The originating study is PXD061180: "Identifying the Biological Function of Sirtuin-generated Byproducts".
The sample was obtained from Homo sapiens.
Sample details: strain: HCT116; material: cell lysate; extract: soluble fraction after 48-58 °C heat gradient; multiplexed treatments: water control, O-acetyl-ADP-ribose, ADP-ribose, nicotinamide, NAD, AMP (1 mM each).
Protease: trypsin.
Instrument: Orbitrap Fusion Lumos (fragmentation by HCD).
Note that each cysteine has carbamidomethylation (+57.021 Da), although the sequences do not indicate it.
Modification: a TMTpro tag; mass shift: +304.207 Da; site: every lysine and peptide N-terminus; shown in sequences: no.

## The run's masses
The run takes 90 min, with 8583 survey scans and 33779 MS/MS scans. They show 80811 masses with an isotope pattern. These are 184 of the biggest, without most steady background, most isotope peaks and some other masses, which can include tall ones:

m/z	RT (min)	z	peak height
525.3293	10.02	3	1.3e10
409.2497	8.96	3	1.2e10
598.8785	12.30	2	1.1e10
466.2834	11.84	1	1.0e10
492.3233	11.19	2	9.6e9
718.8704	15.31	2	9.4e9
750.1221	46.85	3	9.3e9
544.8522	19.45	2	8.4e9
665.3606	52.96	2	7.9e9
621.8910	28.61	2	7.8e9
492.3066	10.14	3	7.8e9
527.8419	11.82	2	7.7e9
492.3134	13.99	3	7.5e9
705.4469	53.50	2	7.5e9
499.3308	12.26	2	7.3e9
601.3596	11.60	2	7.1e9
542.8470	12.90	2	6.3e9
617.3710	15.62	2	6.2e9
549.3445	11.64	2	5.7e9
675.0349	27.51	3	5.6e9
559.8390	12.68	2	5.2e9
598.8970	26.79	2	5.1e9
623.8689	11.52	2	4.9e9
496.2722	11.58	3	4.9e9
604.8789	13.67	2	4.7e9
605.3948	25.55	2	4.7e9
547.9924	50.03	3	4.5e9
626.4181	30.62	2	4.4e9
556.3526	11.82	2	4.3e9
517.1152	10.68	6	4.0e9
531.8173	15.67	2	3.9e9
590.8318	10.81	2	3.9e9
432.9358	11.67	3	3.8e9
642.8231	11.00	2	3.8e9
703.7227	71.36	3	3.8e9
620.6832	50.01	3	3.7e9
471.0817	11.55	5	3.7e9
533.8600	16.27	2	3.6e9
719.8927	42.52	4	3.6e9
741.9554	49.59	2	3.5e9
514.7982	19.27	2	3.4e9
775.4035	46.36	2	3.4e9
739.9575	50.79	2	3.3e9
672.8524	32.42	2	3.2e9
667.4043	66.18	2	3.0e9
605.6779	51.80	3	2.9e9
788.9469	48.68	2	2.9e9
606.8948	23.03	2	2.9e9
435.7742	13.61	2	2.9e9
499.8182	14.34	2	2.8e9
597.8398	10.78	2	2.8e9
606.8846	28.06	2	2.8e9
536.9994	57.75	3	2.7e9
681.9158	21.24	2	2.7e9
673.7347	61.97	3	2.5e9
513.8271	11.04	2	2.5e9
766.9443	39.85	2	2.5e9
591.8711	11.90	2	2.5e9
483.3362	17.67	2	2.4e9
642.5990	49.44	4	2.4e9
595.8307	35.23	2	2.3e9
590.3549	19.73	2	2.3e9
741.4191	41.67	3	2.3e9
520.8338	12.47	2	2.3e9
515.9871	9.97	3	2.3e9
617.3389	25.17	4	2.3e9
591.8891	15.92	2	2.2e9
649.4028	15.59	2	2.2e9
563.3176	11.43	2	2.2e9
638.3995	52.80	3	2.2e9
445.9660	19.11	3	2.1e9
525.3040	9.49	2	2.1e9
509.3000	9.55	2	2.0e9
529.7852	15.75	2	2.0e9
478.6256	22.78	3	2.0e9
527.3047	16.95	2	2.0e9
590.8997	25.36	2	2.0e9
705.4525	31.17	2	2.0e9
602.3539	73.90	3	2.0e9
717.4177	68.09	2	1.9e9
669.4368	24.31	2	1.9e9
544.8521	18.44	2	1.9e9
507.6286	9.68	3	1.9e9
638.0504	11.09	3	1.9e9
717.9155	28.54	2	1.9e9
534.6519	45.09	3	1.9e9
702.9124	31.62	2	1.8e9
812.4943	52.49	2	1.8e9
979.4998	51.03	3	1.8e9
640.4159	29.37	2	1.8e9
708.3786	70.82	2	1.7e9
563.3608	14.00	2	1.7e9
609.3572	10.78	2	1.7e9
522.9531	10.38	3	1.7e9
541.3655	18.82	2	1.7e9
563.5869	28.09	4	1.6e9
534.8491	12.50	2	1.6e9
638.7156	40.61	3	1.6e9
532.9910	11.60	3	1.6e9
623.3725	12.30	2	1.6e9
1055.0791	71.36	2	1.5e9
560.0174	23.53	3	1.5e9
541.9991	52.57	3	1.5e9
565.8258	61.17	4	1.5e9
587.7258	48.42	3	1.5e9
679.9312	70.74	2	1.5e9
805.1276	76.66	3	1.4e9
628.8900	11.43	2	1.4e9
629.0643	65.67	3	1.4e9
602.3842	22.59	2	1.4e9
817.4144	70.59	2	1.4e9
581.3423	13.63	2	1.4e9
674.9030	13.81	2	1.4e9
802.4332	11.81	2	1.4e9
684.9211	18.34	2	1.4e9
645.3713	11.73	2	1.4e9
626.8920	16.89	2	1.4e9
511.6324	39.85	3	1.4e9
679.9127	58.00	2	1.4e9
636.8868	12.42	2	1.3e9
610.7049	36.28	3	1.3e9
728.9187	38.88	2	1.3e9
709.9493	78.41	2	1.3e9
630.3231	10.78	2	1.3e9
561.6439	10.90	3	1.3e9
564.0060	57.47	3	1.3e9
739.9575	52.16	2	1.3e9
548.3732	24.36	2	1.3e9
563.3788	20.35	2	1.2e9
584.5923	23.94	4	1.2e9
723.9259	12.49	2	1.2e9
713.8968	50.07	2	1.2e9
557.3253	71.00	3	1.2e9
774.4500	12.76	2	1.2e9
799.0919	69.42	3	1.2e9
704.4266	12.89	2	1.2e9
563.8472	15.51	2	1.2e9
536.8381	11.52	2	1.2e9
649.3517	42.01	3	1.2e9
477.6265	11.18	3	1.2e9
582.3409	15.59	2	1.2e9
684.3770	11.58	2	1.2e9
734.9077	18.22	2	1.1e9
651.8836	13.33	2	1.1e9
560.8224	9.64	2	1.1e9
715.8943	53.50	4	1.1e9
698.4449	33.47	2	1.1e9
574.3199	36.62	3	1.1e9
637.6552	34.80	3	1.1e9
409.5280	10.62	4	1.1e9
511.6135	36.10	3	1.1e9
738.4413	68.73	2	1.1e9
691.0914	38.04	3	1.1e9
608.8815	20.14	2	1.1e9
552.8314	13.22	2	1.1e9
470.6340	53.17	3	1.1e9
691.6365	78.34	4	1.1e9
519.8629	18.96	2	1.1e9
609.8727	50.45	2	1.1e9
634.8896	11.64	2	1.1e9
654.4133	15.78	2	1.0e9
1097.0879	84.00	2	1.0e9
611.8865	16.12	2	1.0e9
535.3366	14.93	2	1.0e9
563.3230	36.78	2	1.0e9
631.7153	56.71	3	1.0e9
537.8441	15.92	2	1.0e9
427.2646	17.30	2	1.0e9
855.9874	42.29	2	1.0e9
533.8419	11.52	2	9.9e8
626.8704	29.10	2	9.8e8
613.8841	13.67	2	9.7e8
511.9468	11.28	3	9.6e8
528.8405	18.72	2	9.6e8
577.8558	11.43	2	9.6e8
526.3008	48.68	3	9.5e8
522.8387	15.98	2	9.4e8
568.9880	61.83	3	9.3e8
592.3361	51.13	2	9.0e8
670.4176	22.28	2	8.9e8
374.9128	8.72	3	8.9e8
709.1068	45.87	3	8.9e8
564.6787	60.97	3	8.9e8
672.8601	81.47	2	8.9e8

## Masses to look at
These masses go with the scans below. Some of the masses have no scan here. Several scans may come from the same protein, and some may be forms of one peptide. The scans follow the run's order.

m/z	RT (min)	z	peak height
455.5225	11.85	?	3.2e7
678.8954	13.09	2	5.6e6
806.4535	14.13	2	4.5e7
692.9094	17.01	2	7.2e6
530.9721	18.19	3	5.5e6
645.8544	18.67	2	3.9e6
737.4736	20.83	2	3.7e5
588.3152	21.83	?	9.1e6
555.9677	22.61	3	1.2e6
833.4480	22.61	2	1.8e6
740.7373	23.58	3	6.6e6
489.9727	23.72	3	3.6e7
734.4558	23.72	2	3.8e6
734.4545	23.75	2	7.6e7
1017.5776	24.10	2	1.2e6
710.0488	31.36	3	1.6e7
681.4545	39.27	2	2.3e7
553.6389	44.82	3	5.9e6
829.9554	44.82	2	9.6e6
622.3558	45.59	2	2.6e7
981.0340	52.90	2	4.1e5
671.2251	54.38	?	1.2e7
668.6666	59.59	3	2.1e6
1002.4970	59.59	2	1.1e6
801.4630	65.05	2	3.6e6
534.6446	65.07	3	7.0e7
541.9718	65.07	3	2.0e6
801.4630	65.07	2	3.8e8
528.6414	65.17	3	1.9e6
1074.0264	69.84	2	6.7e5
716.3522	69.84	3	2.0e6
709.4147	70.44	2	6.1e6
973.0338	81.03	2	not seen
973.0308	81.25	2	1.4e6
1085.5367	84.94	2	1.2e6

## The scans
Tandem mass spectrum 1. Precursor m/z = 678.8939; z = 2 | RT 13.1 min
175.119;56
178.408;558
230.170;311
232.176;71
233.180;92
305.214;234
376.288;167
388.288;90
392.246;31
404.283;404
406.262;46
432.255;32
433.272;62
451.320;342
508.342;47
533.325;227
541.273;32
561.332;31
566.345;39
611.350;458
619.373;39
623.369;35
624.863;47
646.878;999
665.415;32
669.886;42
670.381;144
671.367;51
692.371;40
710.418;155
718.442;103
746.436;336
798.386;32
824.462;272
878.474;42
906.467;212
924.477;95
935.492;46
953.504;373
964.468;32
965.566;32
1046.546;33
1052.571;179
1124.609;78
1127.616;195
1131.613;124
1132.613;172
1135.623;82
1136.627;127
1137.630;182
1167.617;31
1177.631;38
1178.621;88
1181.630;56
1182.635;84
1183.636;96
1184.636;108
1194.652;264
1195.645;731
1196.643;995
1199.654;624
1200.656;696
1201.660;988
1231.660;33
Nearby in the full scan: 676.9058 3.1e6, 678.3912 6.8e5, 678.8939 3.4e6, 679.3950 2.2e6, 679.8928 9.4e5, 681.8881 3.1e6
Interpretation: GAQMVDK
Reliability: 40%
Next best: other, probability 60%
Matched peaks:
y1 451.320
y2 566.345
y3 665.415
b2 433.272
b3 561.332
b4 692.371
b6 906.467
a6 878.474
precursor-H2O++ 669.886
precursor-NH3++ 670.381
cleaved tag 305.214

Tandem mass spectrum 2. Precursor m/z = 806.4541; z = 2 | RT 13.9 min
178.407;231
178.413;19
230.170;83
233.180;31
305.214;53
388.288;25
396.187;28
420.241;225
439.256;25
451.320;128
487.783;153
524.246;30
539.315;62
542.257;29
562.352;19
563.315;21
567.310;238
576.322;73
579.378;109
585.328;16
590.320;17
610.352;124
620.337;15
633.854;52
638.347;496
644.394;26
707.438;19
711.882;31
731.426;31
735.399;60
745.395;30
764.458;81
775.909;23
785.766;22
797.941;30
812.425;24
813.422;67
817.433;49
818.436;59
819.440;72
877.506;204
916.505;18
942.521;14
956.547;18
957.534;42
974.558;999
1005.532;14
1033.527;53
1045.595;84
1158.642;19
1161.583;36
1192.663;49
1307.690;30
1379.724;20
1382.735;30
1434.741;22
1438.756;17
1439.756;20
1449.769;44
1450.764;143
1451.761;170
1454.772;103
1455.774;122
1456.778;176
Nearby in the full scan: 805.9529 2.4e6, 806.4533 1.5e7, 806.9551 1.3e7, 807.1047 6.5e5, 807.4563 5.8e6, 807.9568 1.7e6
Interpretation: DFAPP[+15.9949]GQQK
Reliability: 90%
Next best: -
Matched peaks:
y1 451.320
y2 579.378
y3 707.438
y4 764.458
y5 877.506
y5++ 439.256
y6 974.558
y6++ 487.783
y7 1045.595
y8 1192.663
b1 420.241
b2 567.310
b3 638.347
b4 735.399
b7 1033.527
b8 1161.583
y2-NH3 562.352
y6-NH3 957.534
b3-H2O 620.337
a2 539.315
a3 610.352
a7 1005.532
precursor-NH3++ 797.941
PP[+15.9949]GQ internal 396.187
PP[+15.9949]GQQ internal 524.246
cleaved tag 305.214

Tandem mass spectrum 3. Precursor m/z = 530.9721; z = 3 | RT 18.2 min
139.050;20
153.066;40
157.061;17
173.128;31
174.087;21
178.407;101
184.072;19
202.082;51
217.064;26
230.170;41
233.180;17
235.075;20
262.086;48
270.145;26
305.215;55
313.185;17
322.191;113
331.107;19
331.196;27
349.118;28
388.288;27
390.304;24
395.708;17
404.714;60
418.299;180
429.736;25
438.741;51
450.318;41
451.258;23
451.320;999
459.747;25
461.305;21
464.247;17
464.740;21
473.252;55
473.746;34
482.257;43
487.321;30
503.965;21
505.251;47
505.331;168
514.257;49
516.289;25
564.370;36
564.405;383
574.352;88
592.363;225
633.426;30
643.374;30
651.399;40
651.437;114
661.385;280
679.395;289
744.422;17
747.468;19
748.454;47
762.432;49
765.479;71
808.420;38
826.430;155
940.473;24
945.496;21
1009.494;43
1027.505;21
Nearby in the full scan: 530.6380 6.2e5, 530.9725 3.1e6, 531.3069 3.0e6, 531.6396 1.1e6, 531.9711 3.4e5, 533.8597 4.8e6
Interpretation: LSSSM[+15.9949]NSIK
Reliability: 99%
Next best: -
Matched peaks:
y1 451.320
y2 564.405
y3 651.437
y4 765.479
b1 418.299
b2 505.331
b3 592.363
b4 679.395
b5 826.430
b6 940.473
b7 1027.505
y3-H2O 633.426
y4-H2O 747.468
y4-NH3 748.454
b2-H2O 487.321
b3-H2O 574.352
b4-H2O 661.385
b5-CH4SO 762.432
b5-H2O 808.420
b7-H2O 1009.494
a1 390.304
a3 564.370
a4 651.399
NS-CO internal 174.087
NS-H2O internal 184.072
NS internal 202.082
SM[+15.9949]-H2O internal 217.064
SM[+15.9949] internal 235.075
M[+15.9949]N internal 262.086
SM[+15.9949]N-H2O internal 331.107
SM[+15.9949]N internal 349.118
cleaved tag 305.215

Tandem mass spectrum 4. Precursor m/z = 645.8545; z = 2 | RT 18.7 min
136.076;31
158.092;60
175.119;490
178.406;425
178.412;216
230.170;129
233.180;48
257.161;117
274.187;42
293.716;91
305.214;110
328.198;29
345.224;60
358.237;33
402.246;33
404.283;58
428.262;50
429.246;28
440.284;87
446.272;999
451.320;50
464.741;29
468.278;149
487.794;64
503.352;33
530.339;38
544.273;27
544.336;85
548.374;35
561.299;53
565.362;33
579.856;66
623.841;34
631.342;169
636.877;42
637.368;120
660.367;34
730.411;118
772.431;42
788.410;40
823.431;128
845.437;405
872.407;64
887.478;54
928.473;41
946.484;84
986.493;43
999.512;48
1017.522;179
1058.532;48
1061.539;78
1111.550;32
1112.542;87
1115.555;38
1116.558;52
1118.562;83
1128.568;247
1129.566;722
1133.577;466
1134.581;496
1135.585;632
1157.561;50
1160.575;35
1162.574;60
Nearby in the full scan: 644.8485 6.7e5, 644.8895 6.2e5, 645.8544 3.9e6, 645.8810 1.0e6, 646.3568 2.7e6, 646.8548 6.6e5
Interpretation: YYVDTAVR
Reliability: 99%
Next best: -
Matched peaks:
y1 175.119
y2 274.187
y3 345.224
y4 446.272
y5 561.299
y6 660.367
y7 823.431
b1 468.278
b2 631.342
b3 730.411
b4 845.437
b5 946.484
b6 1017.522
y1-NH3 158.092
y2-NH3 257.161
y3-NH3 328.198
y4-H2O 428.262
y4-NH3 429.246
y5-NH3 544.273
b5-H2O 928.473
b6-H2O 999.512
a1 440.284
imm. Y 136.076
cleaved tag 305.214

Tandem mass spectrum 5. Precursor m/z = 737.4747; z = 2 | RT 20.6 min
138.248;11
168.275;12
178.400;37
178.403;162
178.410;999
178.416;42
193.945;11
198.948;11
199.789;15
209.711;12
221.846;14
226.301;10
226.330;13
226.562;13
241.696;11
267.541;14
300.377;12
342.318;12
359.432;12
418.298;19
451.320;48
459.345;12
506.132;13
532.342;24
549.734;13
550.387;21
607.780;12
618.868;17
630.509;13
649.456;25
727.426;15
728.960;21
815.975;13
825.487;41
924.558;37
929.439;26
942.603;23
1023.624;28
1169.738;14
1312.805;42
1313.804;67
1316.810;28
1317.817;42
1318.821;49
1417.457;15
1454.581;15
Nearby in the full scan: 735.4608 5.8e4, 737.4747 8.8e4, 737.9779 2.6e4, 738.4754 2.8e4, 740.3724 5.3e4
Interpretation: LNGHVVVK
Reliability: 90%
Next best: -
Matched peaks:
y1 451.320
y2 550.387
y3 649.456
y6 942.603
b1 418.298
b2 532.342
b5 825.487
b6 924.558
b7 1023.624
precursor-NH3++ 728.960

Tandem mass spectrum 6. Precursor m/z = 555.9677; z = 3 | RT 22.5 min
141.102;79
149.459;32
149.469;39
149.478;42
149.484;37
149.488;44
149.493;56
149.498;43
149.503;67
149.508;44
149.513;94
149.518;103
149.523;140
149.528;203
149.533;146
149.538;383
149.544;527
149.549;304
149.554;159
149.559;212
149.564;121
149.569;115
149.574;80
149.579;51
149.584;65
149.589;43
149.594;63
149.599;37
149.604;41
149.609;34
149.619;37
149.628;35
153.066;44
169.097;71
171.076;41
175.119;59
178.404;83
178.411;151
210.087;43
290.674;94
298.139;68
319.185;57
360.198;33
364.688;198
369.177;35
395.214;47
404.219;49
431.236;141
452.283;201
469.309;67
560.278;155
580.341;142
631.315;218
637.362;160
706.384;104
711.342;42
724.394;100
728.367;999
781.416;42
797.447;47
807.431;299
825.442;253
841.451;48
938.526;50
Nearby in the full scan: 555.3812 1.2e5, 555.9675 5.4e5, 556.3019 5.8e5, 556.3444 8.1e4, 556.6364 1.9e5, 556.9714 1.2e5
Interpretation: FQGSTLPAEAANR
Reliability: 99%
Next best: -
Matched peaks:
y1 175.119
y3 360.198
y4 431.236
y5 560.278
y6 631.315
y7 728.367
y7++ 364.688
y8 841.451
b1 452.283
b2 580.341
b3 637.362
b4 724.394
b5 825.442
b6 938.526
y7-NH3 711.342
b4-H2O 706.384
b5-H2O 807.431
a5 797.447
PA-CO internal 141.102
PA internal 169.097
PAE internal 298.139
PAEA internal 369.177

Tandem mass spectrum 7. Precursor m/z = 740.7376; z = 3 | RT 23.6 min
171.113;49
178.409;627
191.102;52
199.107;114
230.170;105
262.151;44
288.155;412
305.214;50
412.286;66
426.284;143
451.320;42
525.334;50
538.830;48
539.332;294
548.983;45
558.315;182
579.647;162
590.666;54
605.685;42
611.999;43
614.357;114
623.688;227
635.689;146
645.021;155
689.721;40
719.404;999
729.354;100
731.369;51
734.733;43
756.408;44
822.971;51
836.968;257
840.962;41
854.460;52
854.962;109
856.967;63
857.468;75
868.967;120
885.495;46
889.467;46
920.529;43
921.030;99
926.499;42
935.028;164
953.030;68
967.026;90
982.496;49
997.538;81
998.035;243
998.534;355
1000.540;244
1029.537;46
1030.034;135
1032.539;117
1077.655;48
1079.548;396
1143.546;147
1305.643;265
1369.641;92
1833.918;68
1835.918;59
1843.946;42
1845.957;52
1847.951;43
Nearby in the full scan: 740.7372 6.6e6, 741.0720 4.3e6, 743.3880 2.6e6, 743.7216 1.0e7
Interpretation: none found

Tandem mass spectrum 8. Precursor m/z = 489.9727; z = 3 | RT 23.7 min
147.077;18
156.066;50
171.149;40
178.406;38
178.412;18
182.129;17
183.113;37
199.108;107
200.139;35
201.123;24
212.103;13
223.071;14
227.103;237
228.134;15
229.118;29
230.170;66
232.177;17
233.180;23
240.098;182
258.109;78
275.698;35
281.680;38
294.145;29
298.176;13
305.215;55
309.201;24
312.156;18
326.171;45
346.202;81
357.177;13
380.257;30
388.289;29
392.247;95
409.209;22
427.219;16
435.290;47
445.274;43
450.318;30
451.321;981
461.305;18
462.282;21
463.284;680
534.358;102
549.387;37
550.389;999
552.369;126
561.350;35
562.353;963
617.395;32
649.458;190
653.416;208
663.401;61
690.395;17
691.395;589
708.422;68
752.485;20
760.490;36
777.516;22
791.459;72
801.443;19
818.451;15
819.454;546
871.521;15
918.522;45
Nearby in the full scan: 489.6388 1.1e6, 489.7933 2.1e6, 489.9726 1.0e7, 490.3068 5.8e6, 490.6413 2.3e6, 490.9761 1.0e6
Interpretation: SAVEQVVK
Reliability: 99%
Next best: -
Matched peaks:
y1 451.321
y2 550.389
y2++ 275.698
y3 649.458
y4 777.516
b1 392.247
b2 463.284
b3 562.353
b4 691.395
b5 819.454
b6 918.522
y4-NH3 760.490
b2-H2O 445.274
b5-H2O 801.443
a2 435.290
a3 534.358
a4 663.401
a5 791.459
QV-CO internal 200.139
VE-CO internal 201.123
QV internal 228.134
VE internal 229.118
EQ-H2O internal 240.098
EQ internal 258.109
VEQ internal 357.177
cleaved tag 305.215

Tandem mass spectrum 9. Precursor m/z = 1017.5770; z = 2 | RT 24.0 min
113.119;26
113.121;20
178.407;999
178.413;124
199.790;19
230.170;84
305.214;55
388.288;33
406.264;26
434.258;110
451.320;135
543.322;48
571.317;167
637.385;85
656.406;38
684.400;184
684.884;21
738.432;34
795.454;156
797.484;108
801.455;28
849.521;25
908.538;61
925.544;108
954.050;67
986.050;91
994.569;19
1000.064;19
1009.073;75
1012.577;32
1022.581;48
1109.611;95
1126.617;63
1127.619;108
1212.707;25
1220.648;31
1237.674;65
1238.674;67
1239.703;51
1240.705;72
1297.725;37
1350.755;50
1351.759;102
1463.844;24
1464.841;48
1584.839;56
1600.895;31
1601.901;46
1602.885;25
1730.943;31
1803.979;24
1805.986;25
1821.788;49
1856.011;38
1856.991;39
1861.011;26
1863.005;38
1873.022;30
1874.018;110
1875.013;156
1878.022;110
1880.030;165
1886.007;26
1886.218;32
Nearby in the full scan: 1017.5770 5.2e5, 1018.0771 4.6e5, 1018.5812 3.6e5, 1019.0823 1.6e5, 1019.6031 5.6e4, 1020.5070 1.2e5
Interpretation: EHLLQSNIGTGEK
Reliability: 99%
Next best: -
Matched peaks:
y1 451.320
y3 637.385
y4 738.432
y5 795.454
y6 908.538
y7 1022.581
y8 1109.611
y9 1237.674
y10 1350.755
y11 1463.844
y12 1600.895
b1 434.258
b2 571.317
b3 684.400
b4 797.484
b5 925.544
b6 1012.577
b7 1126.617
b8 1239.703
y9-NH3 1220.648
b6-H2O 994.569
a1 406.264
a2 543.322
a3 656.406
precursor-NH3++ 1009.073
cleaved tag 305.214
y9 iso1 1238.674
b8 iso1 1240.705
y12 iso1 1601.901

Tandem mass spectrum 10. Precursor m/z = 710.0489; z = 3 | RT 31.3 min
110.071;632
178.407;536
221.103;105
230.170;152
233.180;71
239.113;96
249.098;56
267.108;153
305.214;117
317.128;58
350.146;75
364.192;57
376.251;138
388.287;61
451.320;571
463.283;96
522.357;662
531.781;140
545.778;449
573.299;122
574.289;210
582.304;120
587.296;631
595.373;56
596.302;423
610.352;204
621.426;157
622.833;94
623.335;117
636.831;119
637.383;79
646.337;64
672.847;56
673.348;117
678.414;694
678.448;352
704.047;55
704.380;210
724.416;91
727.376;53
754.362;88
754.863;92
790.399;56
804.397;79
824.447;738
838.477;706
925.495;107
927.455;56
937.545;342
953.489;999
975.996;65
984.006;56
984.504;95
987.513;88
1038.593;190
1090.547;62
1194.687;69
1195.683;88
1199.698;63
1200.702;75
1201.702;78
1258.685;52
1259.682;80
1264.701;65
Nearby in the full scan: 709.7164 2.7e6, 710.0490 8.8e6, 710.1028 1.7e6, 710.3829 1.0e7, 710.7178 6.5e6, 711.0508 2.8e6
Interpretation: ASFVDEHTVCGVAK
Reliability: 99%
Next best: -
Matched peaks:
y1 451.320
y2 522.357
y3 621.426
y4 678.448
y5 838.477
y6 937.545
y7 1038.593
b1 376.251
b2 463.283
b3 610.352
b5 824.447
b6 953.489
b7 1090.547
b7++ 545.778
b8++ 596.302
b11++ 754.362
b8-H2O++ 587.296
b9-H2O++ 636.831
a6 925.495
precursor-H2O+++ 704.047
precursor-NH3+++ 704.380
HT-H2O internal 221.103
HT internal 239.113
EH-H2O internal 249.098
EH internal 267.108
VCG internal 317.128
imm. H 110.071
cleaved tag 305.214
b11++ iso1 754.863

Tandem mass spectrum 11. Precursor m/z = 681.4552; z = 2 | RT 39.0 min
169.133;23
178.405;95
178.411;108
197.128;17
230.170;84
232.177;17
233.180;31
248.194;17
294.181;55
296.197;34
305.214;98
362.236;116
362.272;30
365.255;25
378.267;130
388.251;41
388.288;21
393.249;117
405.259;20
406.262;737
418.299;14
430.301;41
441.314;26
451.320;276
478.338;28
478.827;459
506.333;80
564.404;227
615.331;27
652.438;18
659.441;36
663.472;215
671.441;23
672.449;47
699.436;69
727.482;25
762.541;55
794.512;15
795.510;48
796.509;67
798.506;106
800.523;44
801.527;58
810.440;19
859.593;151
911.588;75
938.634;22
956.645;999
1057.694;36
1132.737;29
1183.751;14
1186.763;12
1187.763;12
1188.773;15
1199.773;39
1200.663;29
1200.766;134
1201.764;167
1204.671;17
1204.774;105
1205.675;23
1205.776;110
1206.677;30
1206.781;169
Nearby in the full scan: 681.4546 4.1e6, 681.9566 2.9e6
Interpretation: TPPVVIK
Reliability: 99%
Next best: -
Matched peaks:
y1 451.320
y2 564.404
y3 663.472
y4 762.541
y5 859.593
y5++ 430.301
y6 956.645
y6++ 478.827
b1 406.262
b4 699.436
b5 798.506
b6 911.588
a1 378.267
a4 671.441
precursor-H2O++ 672.449
PV-CO internal 169.133
PV internal 197.128
PPV internal 294.181
PVV internal 296.197
PPVV internal 393.249
PPVVI internal 506.333
cleaved tag 305.214

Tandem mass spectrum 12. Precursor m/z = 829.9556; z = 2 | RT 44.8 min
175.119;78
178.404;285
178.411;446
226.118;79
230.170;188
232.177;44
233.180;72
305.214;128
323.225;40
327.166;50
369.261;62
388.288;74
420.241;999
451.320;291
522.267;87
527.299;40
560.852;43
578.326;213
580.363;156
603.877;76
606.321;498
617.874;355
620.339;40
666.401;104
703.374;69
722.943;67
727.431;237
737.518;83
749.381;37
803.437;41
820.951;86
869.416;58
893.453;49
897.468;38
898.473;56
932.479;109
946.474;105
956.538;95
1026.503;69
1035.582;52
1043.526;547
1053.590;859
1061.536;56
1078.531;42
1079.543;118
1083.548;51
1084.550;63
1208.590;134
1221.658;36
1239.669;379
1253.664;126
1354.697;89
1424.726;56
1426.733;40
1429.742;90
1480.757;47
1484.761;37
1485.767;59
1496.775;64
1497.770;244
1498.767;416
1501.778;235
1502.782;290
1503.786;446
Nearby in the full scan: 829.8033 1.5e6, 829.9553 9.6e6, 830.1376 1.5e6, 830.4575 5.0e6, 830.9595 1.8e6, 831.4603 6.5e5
Interpretation: DWPQTFEK
Reliability: 98%
Next best: -
Matched peaks:
y1 451.320
y2 580.363
y3 727.431
y5 956.538
y6 1053.590
y6++ 527.299
y7 1239.669
y7++ 620.339
b1 420.241
b2 606.321
b3 703.374
b5 932.479
b6 1079.543
b7 1208.590
y6-H2O 1035.582
y7-H2O 1221.658
b6-H2O 1061.536
a2 578.326
precursor-H2O++ 820.951
PQ internal 226.118
PQT internal 327.166
cleaved tag 305.214

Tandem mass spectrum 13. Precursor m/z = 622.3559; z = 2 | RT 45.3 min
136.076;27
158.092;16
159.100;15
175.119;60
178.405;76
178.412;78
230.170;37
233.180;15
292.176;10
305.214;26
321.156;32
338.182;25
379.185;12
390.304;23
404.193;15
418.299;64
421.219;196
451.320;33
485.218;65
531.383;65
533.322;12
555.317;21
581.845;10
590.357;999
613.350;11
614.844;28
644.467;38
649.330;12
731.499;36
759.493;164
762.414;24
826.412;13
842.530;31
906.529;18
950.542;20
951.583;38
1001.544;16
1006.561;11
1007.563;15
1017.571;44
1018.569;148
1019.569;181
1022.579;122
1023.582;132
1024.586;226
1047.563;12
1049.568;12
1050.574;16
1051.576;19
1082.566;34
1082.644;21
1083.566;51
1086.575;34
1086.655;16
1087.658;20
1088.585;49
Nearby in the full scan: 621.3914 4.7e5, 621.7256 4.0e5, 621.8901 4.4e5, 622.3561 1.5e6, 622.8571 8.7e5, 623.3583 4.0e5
Interpretation: LLLDM[+15.9949]YR
Reliability: 90%
Next best: IILDM[+15.9949]YR, probability 5%
These differ only by I and L, which have the same mass.
Matched peaks, taking the likeliest candidate:
y1 175.119
y2 338.182
y3 485.218
y6 826.412
b1 418.299
b2 531.383
b3 644.467
b4 759.493
b5 906.529
y1-NH3 158.092
y2-NH3 321.156
y3-CH4SO 421.219
y5-CH4SO 649.330
y6-CH4SO 762.414
b5-CH4SO 842.530
b6-H2O 1051.576
a1 390.304
a4 731.499
precursor-CH4SO++ 590.357
precursor-H2O++ 613.350
imm. Y 136.076
cleaved tag 305.214

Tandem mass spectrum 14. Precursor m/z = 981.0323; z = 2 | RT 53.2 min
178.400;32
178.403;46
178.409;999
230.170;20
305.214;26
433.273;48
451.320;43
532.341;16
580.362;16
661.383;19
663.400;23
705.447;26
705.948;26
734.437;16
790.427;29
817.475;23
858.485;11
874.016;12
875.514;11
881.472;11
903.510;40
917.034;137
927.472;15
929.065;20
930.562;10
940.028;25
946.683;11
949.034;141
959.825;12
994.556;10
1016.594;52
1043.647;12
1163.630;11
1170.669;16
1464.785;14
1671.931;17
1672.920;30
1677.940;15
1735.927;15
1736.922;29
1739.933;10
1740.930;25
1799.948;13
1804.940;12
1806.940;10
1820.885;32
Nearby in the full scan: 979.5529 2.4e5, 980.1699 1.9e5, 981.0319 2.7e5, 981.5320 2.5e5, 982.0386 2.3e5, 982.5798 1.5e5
Interpretation: QVEELLM[+15.9949]AM[+15.9949]EK
Reliability: 90%
Next best: -
Matched peaks:
y1 451.320
y2 580.362
b1 433.273
b2 532.341
b3 661.383
b4 790.427
b5 903.510
b6 1016.594
b7 1163.630
y3-CH4SO 663.400
y4-CH4SO 734.437
y5-CH4SO 881.472
y6-CH4SO 994.556
y10-CH4SO 1464.785
b8-CH4SO 1170.669
a5 875.514
precursor-CH4SO++ 949.034
cleaved tag 305.214

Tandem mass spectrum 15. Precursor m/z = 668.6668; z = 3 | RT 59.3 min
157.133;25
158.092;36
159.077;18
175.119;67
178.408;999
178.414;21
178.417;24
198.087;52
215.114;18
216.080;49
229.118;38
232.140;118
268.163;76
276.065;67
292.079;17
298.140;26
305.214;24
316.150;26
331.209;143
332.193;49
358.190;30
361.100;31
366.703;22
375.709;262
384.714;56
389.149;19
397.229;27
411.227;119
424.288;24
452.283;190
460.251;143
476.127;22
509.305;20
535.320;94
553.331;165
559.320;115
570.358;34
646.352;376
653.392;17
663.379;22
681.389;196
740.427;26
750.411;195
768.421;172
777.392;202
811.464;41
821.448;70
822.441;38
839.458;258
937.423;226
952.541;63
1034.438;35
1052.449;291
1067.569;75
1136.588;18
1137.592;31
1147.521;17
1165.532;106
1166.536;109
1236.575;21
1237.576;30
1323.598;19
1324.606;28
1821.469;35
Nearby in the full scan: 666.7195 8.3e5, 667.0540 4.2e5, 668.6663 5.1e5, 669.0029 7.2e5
Interpretation: FTQSALDCMSVEVGR
Reliability: 99%
Next best: -
Matched peaks:
y1 175.119
y2 232.140
y3 331.209
y4 460.251
y5 559.320
y6 646.352
y7 777.392
y8 937.423
y9 1052.449
y10 1165.532
y11 1236.575
y12 1323.598
b1 452.283
b2 553.331
b3 681.389
b4 768.421
b5 839.458
b6 952.541
b7 1067.569
y1-NH3 158.092
y2-NH3 215.114
y9-H2O 1034.438
y10-H2O 1147.521
b2-H2O 535.320
b3-H2O 663.379
b4-H2O 750.411
b5-H2O 821.448
a1 424.288
a3 653.392
a4 740.427
a5 811.464
SA internal 159.077
LD internal 229.118
DC internal 276.065
CM internal 292.079
SVE-H2O internal 298.140
SVE internal 316.150
LDC internal 389.149
cleaved tag 305.214
y10 iso1 1166.536
y11 iso1 1237.576
y12 iso1 1324.606

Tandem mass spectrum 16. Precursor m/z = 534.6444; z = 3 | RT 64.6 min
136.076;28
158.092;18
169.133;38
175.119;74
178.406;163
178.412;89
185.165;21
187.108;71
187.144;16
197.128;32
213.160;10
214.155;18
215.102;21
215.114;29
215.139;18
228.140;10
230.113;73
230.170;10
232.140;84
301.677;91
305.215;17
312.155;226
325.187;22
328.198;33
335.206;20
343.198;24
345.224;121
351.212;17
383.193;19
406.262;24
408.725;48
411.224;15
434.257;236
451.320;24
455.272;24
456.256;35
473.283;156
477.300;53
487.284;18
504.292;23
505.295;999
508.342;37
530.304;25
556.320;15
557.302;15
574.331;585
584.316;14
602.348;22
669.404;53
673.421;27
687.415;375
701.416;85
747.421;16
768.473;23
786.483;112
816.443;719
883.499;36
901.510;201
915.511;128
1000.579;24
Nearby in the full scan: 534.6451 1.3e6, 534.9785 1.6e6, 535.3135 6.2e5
Interpretation: EAPVDVLTQIGR
Reliability: 99%
Next best: -
Matched peaks:
y1 175.119
y2 232.140
y3 345.224
y4 473.283
y5 574.331
y6 687.415
y7 786.483
y8 901.510
y9 1000.579
b1 434.257
b2 505.295
b3 602.348
b4 701.416
b5 816.443
b6 915.511
y1-NH3 158.092
y2-NH3 215.114
y3-NH3 328.198
y4-H2O 455.272
y4-NH3 456.256
y5-H2O 556.320
y5-NH3 557.302
y6-H2O 669.404
y6-H2O++ 335.206
y7-H2O 768.473
y8-H2O 883.499
b2-H2O 487.284
a1 406.262
a2 477.300
a4 673.421
PV-CO internal 169.133
VL-CO internal 185.165
VD-CO internal 187.108
LT-CO internal 187.144
PV internal 197.128
VL internal 213.160
VD internal 215.102
LT internal 215.139
TQ internal 230.113
PVD internal 312.155
LTQ-H2O internal 325.187
LTQ internal 343.198
APVD internal 383.193
PVDV internal 411.224
cleaved tag 305.215

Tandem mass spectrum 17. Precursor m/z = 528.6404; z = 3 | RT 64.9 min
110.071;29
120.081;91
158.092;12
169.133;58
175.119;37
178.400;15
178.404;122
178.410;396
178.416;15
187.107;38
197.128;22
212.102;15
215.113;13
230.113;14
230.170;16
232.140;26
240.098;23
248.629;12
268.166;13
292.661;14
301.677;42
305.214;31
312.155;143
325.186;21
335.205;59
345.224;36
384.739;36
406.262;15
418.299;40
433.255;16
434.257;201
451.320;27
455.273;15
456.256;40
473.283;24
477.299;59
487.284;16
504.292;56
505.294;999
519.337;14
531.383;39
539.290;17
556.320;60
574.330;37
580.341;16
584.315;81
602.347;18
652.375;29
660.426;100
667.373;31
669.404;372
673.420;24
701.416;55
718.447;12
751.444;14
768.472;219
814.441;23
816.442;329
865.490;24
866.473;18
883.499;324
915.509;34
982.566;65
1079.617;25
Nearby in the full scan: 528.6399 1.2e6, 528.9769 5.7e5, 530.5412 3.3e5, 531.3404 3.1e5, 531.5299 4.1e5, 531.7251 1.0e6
Relative to scan 16, this peptide measures about 18.01 Da lighter. The peaks in common include scan 16's b3, b4, b5, b6, y1, y2, y3 and y4. Shifted by that mass: scan 16's y5 to 556.320, y6 to 669.404, y7 to 768.472, y8 to 883.499, y9 to 982.566.
Interpretation: EAPVDVLT[-18.0106]QIGR
Reliability: 90%
Next best: -
Matched peaks:
y1 175.119
y2 232.140
y3 345.224
y4 473.283
y5 556.320
y6 669.404
y6++ 335.205
y7 768.472
y7++ 384.739
y8 883.499
y9 982.566
y10 1079.617
b1 434.257
b2 505.294
b3 602.347
b4 701.416
b5 816.442
b6 915.509
y1-NH3 158.092
y2-NH3 215.113
y4-H2O 455.273
y4-NH3 456.256
y5-NH3 539.290
y6-NH3 652.375
y7-NH3 751.444
y8-H2O 865.490
y8-NH3 866.473
b2-H2O 487.284
a1 406.262
a2 477.299
a4 673.420
PV-CO internal 169.133
PV internal 197.128
T[-18.0106]Q internal 212.102
APV internal 268.166
PVD internal 312.155
LT[-18.0106]Q internal 325.186
cleaved tag 305.214

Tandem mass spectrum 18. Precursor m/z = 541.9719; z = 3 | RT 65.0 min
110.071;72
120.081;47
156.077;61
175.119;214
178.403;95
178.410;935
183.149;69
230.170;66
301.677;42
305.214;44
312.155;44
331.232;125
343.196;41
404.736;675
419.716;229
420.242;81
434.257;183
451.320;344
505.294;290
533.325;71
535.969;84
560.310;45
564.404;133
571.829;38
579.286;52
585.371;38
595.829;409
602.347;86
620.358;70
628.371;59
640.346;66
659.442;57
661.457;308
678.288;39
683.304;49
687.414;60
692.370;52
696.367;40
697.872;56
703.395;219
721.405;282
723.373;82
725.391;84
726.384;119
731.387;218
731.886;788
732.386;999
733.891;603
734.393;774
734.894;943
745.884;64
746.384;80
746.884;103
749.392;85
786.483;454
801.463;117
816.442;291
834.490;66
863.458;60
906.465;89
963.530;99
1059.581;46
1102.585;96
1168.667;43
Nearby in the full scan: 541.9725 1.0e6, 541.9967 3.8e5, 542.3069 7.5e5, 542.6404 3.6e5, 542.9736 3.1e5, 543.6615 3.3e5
Against scan 16, the neutral mass is about 21.98 Da heavier. Recurring here: scan 16's b1, b2, b3, y1, y6 and y7.
Interpretation: EAPVDVLTQIGR plus a sodium ion in place of a proton (+21.982 Da), site not determined
Reliability: 90%
Next best: -
Matched peaks:
y1 175.119
y6 687.414
y7 786.483
y10++ 560.310
y11++ 595.829
b1 434.257
b2 505.294
b3 602.347
y8-NH3 906.465
y10-NH3 1102.585
precursor-H2O+++ 535.969
cleaved tag 305.214

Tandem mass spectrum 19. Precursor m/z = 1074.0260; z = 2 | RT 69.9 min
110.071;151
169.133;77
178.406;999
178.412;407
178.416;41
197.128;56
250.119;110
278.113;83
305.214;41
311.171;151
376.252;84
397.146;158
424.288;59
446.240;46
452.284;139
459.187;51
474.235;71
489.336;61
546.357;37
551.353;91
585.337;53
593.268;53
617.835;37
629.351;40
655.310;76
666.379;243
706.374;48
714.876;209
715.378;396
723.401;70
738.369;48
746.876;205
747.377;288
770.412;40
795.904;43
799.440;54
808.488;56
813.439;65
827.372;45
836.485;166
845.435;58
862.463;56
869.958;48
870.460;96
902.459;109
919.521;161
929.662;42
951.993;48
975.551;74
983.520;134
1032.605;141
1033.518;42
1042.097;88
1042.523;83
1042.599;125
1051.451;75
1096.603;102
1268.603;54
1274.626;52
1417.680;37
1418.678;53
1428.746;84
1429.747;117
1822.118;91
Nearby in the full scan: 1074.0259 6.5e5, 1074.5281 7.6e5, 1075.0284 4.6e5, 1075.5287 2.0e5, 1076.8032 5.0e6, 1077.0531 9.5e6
Interpretation: FVDGLM[+15.9949]IHSGDPVNYY
Reliability: 99%
Next best: -
Matched peaks:
y3 459.187
y5 655.310
y9 1051.451
b1 452.284
b2 551.353
b3 666.379
b4 723.401
b5 836.485
b6 983.520
b7 1096.603
b11++ 746.876
y13-CH4SO 1417.680
b6-CH4SO 919.521
b7-CH4SO 1032.605
b11-CH4SO 1428.746
a1 424.288
a5 808.488
PVN internal 311.171
HSGD internal 397.146
PVNY internal 474.235
imm. H 110.071
cleaved tag 305.214
b11++ iso1 747.377
y13-CH4SO iso1 1418.678
b11-CH4SO iso1 1429.747

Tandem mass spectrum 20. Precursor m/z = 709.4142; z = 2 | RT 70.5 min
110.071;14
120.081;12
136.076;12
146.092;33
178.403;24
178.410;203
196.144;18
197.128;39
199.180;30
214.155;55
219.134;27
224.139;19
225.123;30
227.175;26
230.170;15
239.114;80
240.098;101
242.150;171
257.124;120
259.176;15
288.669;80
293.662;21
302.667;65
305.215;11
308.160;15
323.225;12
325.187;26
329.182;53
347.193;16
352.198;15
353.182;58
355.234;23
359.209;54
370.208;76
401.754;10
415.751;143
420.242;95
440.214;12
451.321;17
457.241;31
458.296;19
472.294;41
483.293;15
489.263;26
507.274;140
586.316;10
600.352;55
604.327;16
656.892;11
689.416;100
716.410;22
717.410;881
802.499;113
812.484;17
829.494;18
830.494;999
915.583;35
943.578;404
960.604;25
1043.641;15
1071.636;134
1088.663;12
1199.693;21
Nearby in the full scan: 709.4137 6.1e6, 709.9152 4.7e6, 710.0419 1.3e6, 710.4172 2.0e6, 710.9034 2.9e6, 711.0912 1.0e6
Interpretation: DSPLLLQQIS
Reliability: 99%
Next best: -
Matched peaks:
y2 219.134
y3 347.193
b1 420.242
b2 507.274
b3 604.327
b4 717.410
b5 830.494
b6 943.578
b7 1071.636
b8 1199.693
y3-H2O 329.182
y4-H2O 457.241
b2-H2O 489.263
b3-H2O 586.316
b5-H2O 812.484
a4 689.416
a5 802.499
a6 915.583
a7 1043.641
LL-CO internal 199.180
LQ-CO internal 214.155
LL internal 227.175
LQ internal 242.150
QQ internal 257.124
LLQ internal 355.234
LQQ internal 370.208
LLQQ internal 483.293
cleaved tag 305.215

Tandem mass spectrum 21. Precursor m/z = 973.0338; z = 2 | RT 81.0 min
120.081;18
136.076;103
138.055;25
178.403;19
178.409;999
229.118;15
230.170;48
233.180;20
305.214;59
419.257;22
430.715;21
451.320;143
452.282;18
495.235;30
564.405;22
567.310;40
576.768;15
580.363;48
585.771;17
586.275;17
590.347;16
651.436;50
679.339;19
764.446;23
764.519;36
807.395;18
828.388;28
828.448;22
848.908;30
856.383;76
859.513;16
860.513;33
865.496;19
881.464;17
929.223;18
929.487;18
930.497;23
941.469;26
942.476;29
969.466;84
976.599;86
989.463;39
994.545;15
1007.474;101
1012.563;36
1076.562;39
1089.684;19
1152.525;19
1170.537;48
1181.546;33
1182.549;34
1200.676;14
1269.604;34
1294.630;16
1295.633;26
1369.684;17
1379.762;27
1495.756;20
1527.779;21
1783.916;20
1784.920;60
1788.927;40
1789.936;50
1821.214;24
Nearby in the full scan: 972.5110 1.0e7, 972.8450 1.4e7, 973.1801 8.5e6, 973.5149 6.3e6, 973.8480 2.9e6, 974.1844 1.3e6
Interpretation: FDCELPDISLK
Reliability: 99%
Next best: -
Matched peaks:
y1 451.320
y2 564.405
y3 651.436
y4 764.519
y6 976.599
y7 1089.684
b1 452.282
b2 567.310
b4 856.383
b5 969.466
b7 1181.546
b8 1294.630
a4 828.388
a5 941.469
imm. F 120.081
cleaved tag 305.214
a5 iso1 942.476
b7 iso1 1182.549

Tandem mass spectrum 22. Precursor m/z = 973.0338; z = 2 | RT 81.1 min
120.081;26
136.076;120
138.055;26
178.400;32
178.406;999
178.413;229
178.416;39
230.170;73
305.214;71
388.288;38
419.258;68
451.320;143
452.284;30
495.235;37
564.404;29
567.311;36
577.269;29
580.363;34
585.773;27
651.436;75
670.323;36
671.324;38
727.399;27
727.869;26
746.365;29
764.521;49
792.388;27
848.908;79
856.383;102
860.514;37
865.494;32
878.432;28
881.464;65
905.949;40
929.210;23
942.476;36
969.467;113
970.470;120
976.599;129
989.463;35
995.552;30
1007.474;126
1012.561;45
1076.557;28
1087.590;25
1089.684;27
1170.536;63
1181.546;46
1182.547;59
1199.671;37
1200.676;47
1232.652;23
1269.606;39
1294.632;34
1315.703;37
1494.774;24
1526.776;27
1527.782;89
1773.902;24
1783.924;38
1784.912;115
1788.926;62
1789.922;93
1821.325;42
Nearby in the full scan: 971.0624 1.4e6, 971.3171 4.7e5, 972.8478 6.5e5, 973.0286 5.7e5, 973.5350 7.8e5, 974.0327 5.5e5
The same precursor as scan 21 and at about the same time. The peaks in common include scan 21's b7, b8, y1, y2, y3, y4, y6 and y7.
Interpretation: FDCELPDISLK
Reliability: 99%
Next best: -
Matched peaks:
y1 451.320
y2 564.404
y3 651.436
y4 764.521
y6 976.599
y7 1089.684
b1 452.284
b2 567.311
b4 856.383
b5 969.467
b7 1181.546
b8 1294.632
imm. F 120.081
cleaved tag 305.214
b5 iso1 970.470
b7 iso1 1182.547

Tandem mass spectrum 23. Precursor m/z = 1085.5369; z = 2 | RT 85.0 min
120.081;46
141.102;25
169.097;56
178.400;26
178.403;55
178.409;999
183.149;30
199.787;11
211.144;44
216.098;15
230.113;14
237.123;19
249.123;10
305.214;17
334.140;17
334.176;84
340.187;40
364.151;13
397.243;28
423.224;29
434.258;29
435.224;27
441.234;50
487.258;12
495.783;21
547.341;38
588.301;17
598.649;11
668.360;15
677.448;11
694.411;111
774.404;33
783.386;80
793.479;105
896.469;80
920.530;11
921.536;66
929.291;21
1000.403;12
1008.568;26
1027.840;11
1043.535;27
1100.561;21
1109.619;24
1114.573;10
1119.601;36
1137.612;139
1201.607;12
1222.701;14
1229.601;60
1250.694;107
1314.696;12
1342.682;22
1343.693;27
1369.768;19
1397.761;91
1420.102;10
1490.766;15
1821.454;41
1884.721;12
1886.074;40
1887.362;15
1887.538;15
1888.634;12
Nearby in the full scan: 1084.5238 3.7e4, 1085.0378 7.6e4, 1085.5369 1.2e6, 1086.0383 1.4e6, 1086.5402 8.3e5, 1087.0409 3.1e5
Interpretation: YAEDIFGELFTQANTF
Reliability: 90%
Next best: -
Matched peaks:
b3 668.360
b4 783.386
b5 896.469
b6 1043.535
b7 1100.561
b8 1229.601
b9 1342.682
y2-H2O 249.123
y3-NH3 364.151
a8 1201.607
a9 1314.696
imm. F 120.081
cleaved tag 305.214
b9 iso1 1343.693

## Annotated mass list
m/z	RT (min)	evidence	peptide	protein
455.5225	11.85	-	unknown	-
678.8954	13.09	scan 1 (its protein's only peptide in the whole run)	GAQMVDK (only a guess)	PLEKHO2, if the peptide is right (rests on one peptide)
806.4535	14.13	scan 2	DFAPP[+15.9949]GQQK	TMEM109
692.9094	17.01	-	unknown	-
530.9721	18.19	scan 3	LSSSM[+15.9949]NSIK	ERC1
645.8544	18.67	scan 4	YYVDTAVR	RPS3
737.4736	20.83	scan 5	LNGHVVVK	MLEC
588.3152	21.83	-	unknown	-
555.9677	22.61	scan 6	FQGSTLPAEAANR	TRAPPC9
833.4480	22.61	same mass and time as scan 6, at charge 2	FQGSTLPAEAANR	TRAPPC9
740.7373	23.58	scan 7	unknown	-
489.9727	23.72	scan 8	SAVEQVVK	RNF20
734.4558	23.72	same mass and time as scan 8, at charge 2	SAVEQVVK	RNF20
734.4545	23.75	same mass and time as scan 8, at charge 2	SAVEQVVK	RNF20
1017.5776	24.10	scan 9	EHLLQSNIGTGEK	RNF20
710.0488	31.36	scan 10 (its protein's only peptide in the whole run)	ASFVDEHTVCGVAK	TXNRD2 (rests on one peptide)
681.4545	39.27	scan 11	TPPVVIK	SYAP1
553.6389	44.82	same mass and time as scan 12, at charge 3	DWPQTFEK	TRAPPC9
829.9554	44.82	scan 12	DWPQTFEK	TRAPPC9
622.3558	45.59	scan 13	LLLDM[+15.9949]YR	RNF20 (or a close relative)
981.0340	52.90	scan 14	QVEELLM[+15.9949]AM[+15.9949]EK	ERC1
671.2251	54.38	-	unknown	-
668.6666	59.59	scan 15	FTQSALDCMSVEVGR	DCTN1
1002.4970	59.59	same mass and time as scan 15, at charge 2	FTQSALDCMSVEVGR	DCTN1
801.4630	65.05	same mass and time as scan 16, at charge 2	EAPVDVLTQIGR	TMEM109
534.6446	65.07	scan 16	EAPVDVLTQIGR	TMEM109
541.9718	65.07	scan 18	EAPVDVLTQIGR + a sodium ion in place of a proton (+21.982 Da) (site open)	TMEM109
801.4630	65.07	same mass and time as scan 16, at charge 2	EAPVDVLTQIGR	TMEM109
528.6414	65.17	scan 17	EAPVDVLT[-18.0106]QIGR	TMEM109
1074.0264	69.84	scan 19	FVDGLM[+15.9949]IHSGDPVNYY	RPS3
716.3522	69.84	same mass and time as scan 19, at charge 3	FVDGLM[+15.9949]IHSGDPVNYY	RPS3
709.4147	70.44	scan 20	DSPLLLQQIS	DCTN1
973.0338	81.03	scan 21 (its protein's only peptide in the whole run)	FDCELPDISLK	RB1CC1 (rests on one peptide)
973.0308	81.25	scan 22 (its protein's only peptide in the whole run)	FDCELPDISLK	RB1CC1 (rests on one peptide)
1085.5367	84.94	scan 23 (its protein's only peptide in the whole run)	YAEDIFGELFTQANTF	WASF2 (rests on one peptide)

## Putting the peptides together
- Scans 2, 16, 17 and 18: 2 peptides of Voltage-gated monoatomic cation channel TMEM109 (TMEM109, Q9BVC6). These scans cover residues 38-46 and 48-59 of its 243 residues.
- Scans 3 and 14: 2 peptides of ELKS/Rab6-interacting/CAST family member 1 (ERC1, Q8IUD2). These scans cover residues 179-187 and 873-883 of its 1116 residues.
- Scans 4 and 19: 2 peptides of Small ribosomal subunit protein uS3 (RPS3, P23396). These scans cover residues 152-173 of its 243 residues.
- Scans 6 and 12: 2 peptides of Trafficking protein particle complex subunit 9 (TRAPPC9, Q96Q05). These scans cover residues 91-98 and 271-283 of its 1148 residues.
- Scans 8, 9 and 13: 3 peptides of E3 ubiquitin-protein ligase BRE1A (RNF20, Q5VTR2). These scans cover residues 369-376, 645-651 and 809-821 of its 975 residues. 1 of the peptides could also come from a close relative.
- Scans 15 and 20: 2 peptides of Dynactin subunit 1 (DCTN1, Q14203). These scans cover residues 752-766 and 1089-1098 of its 1278 residues.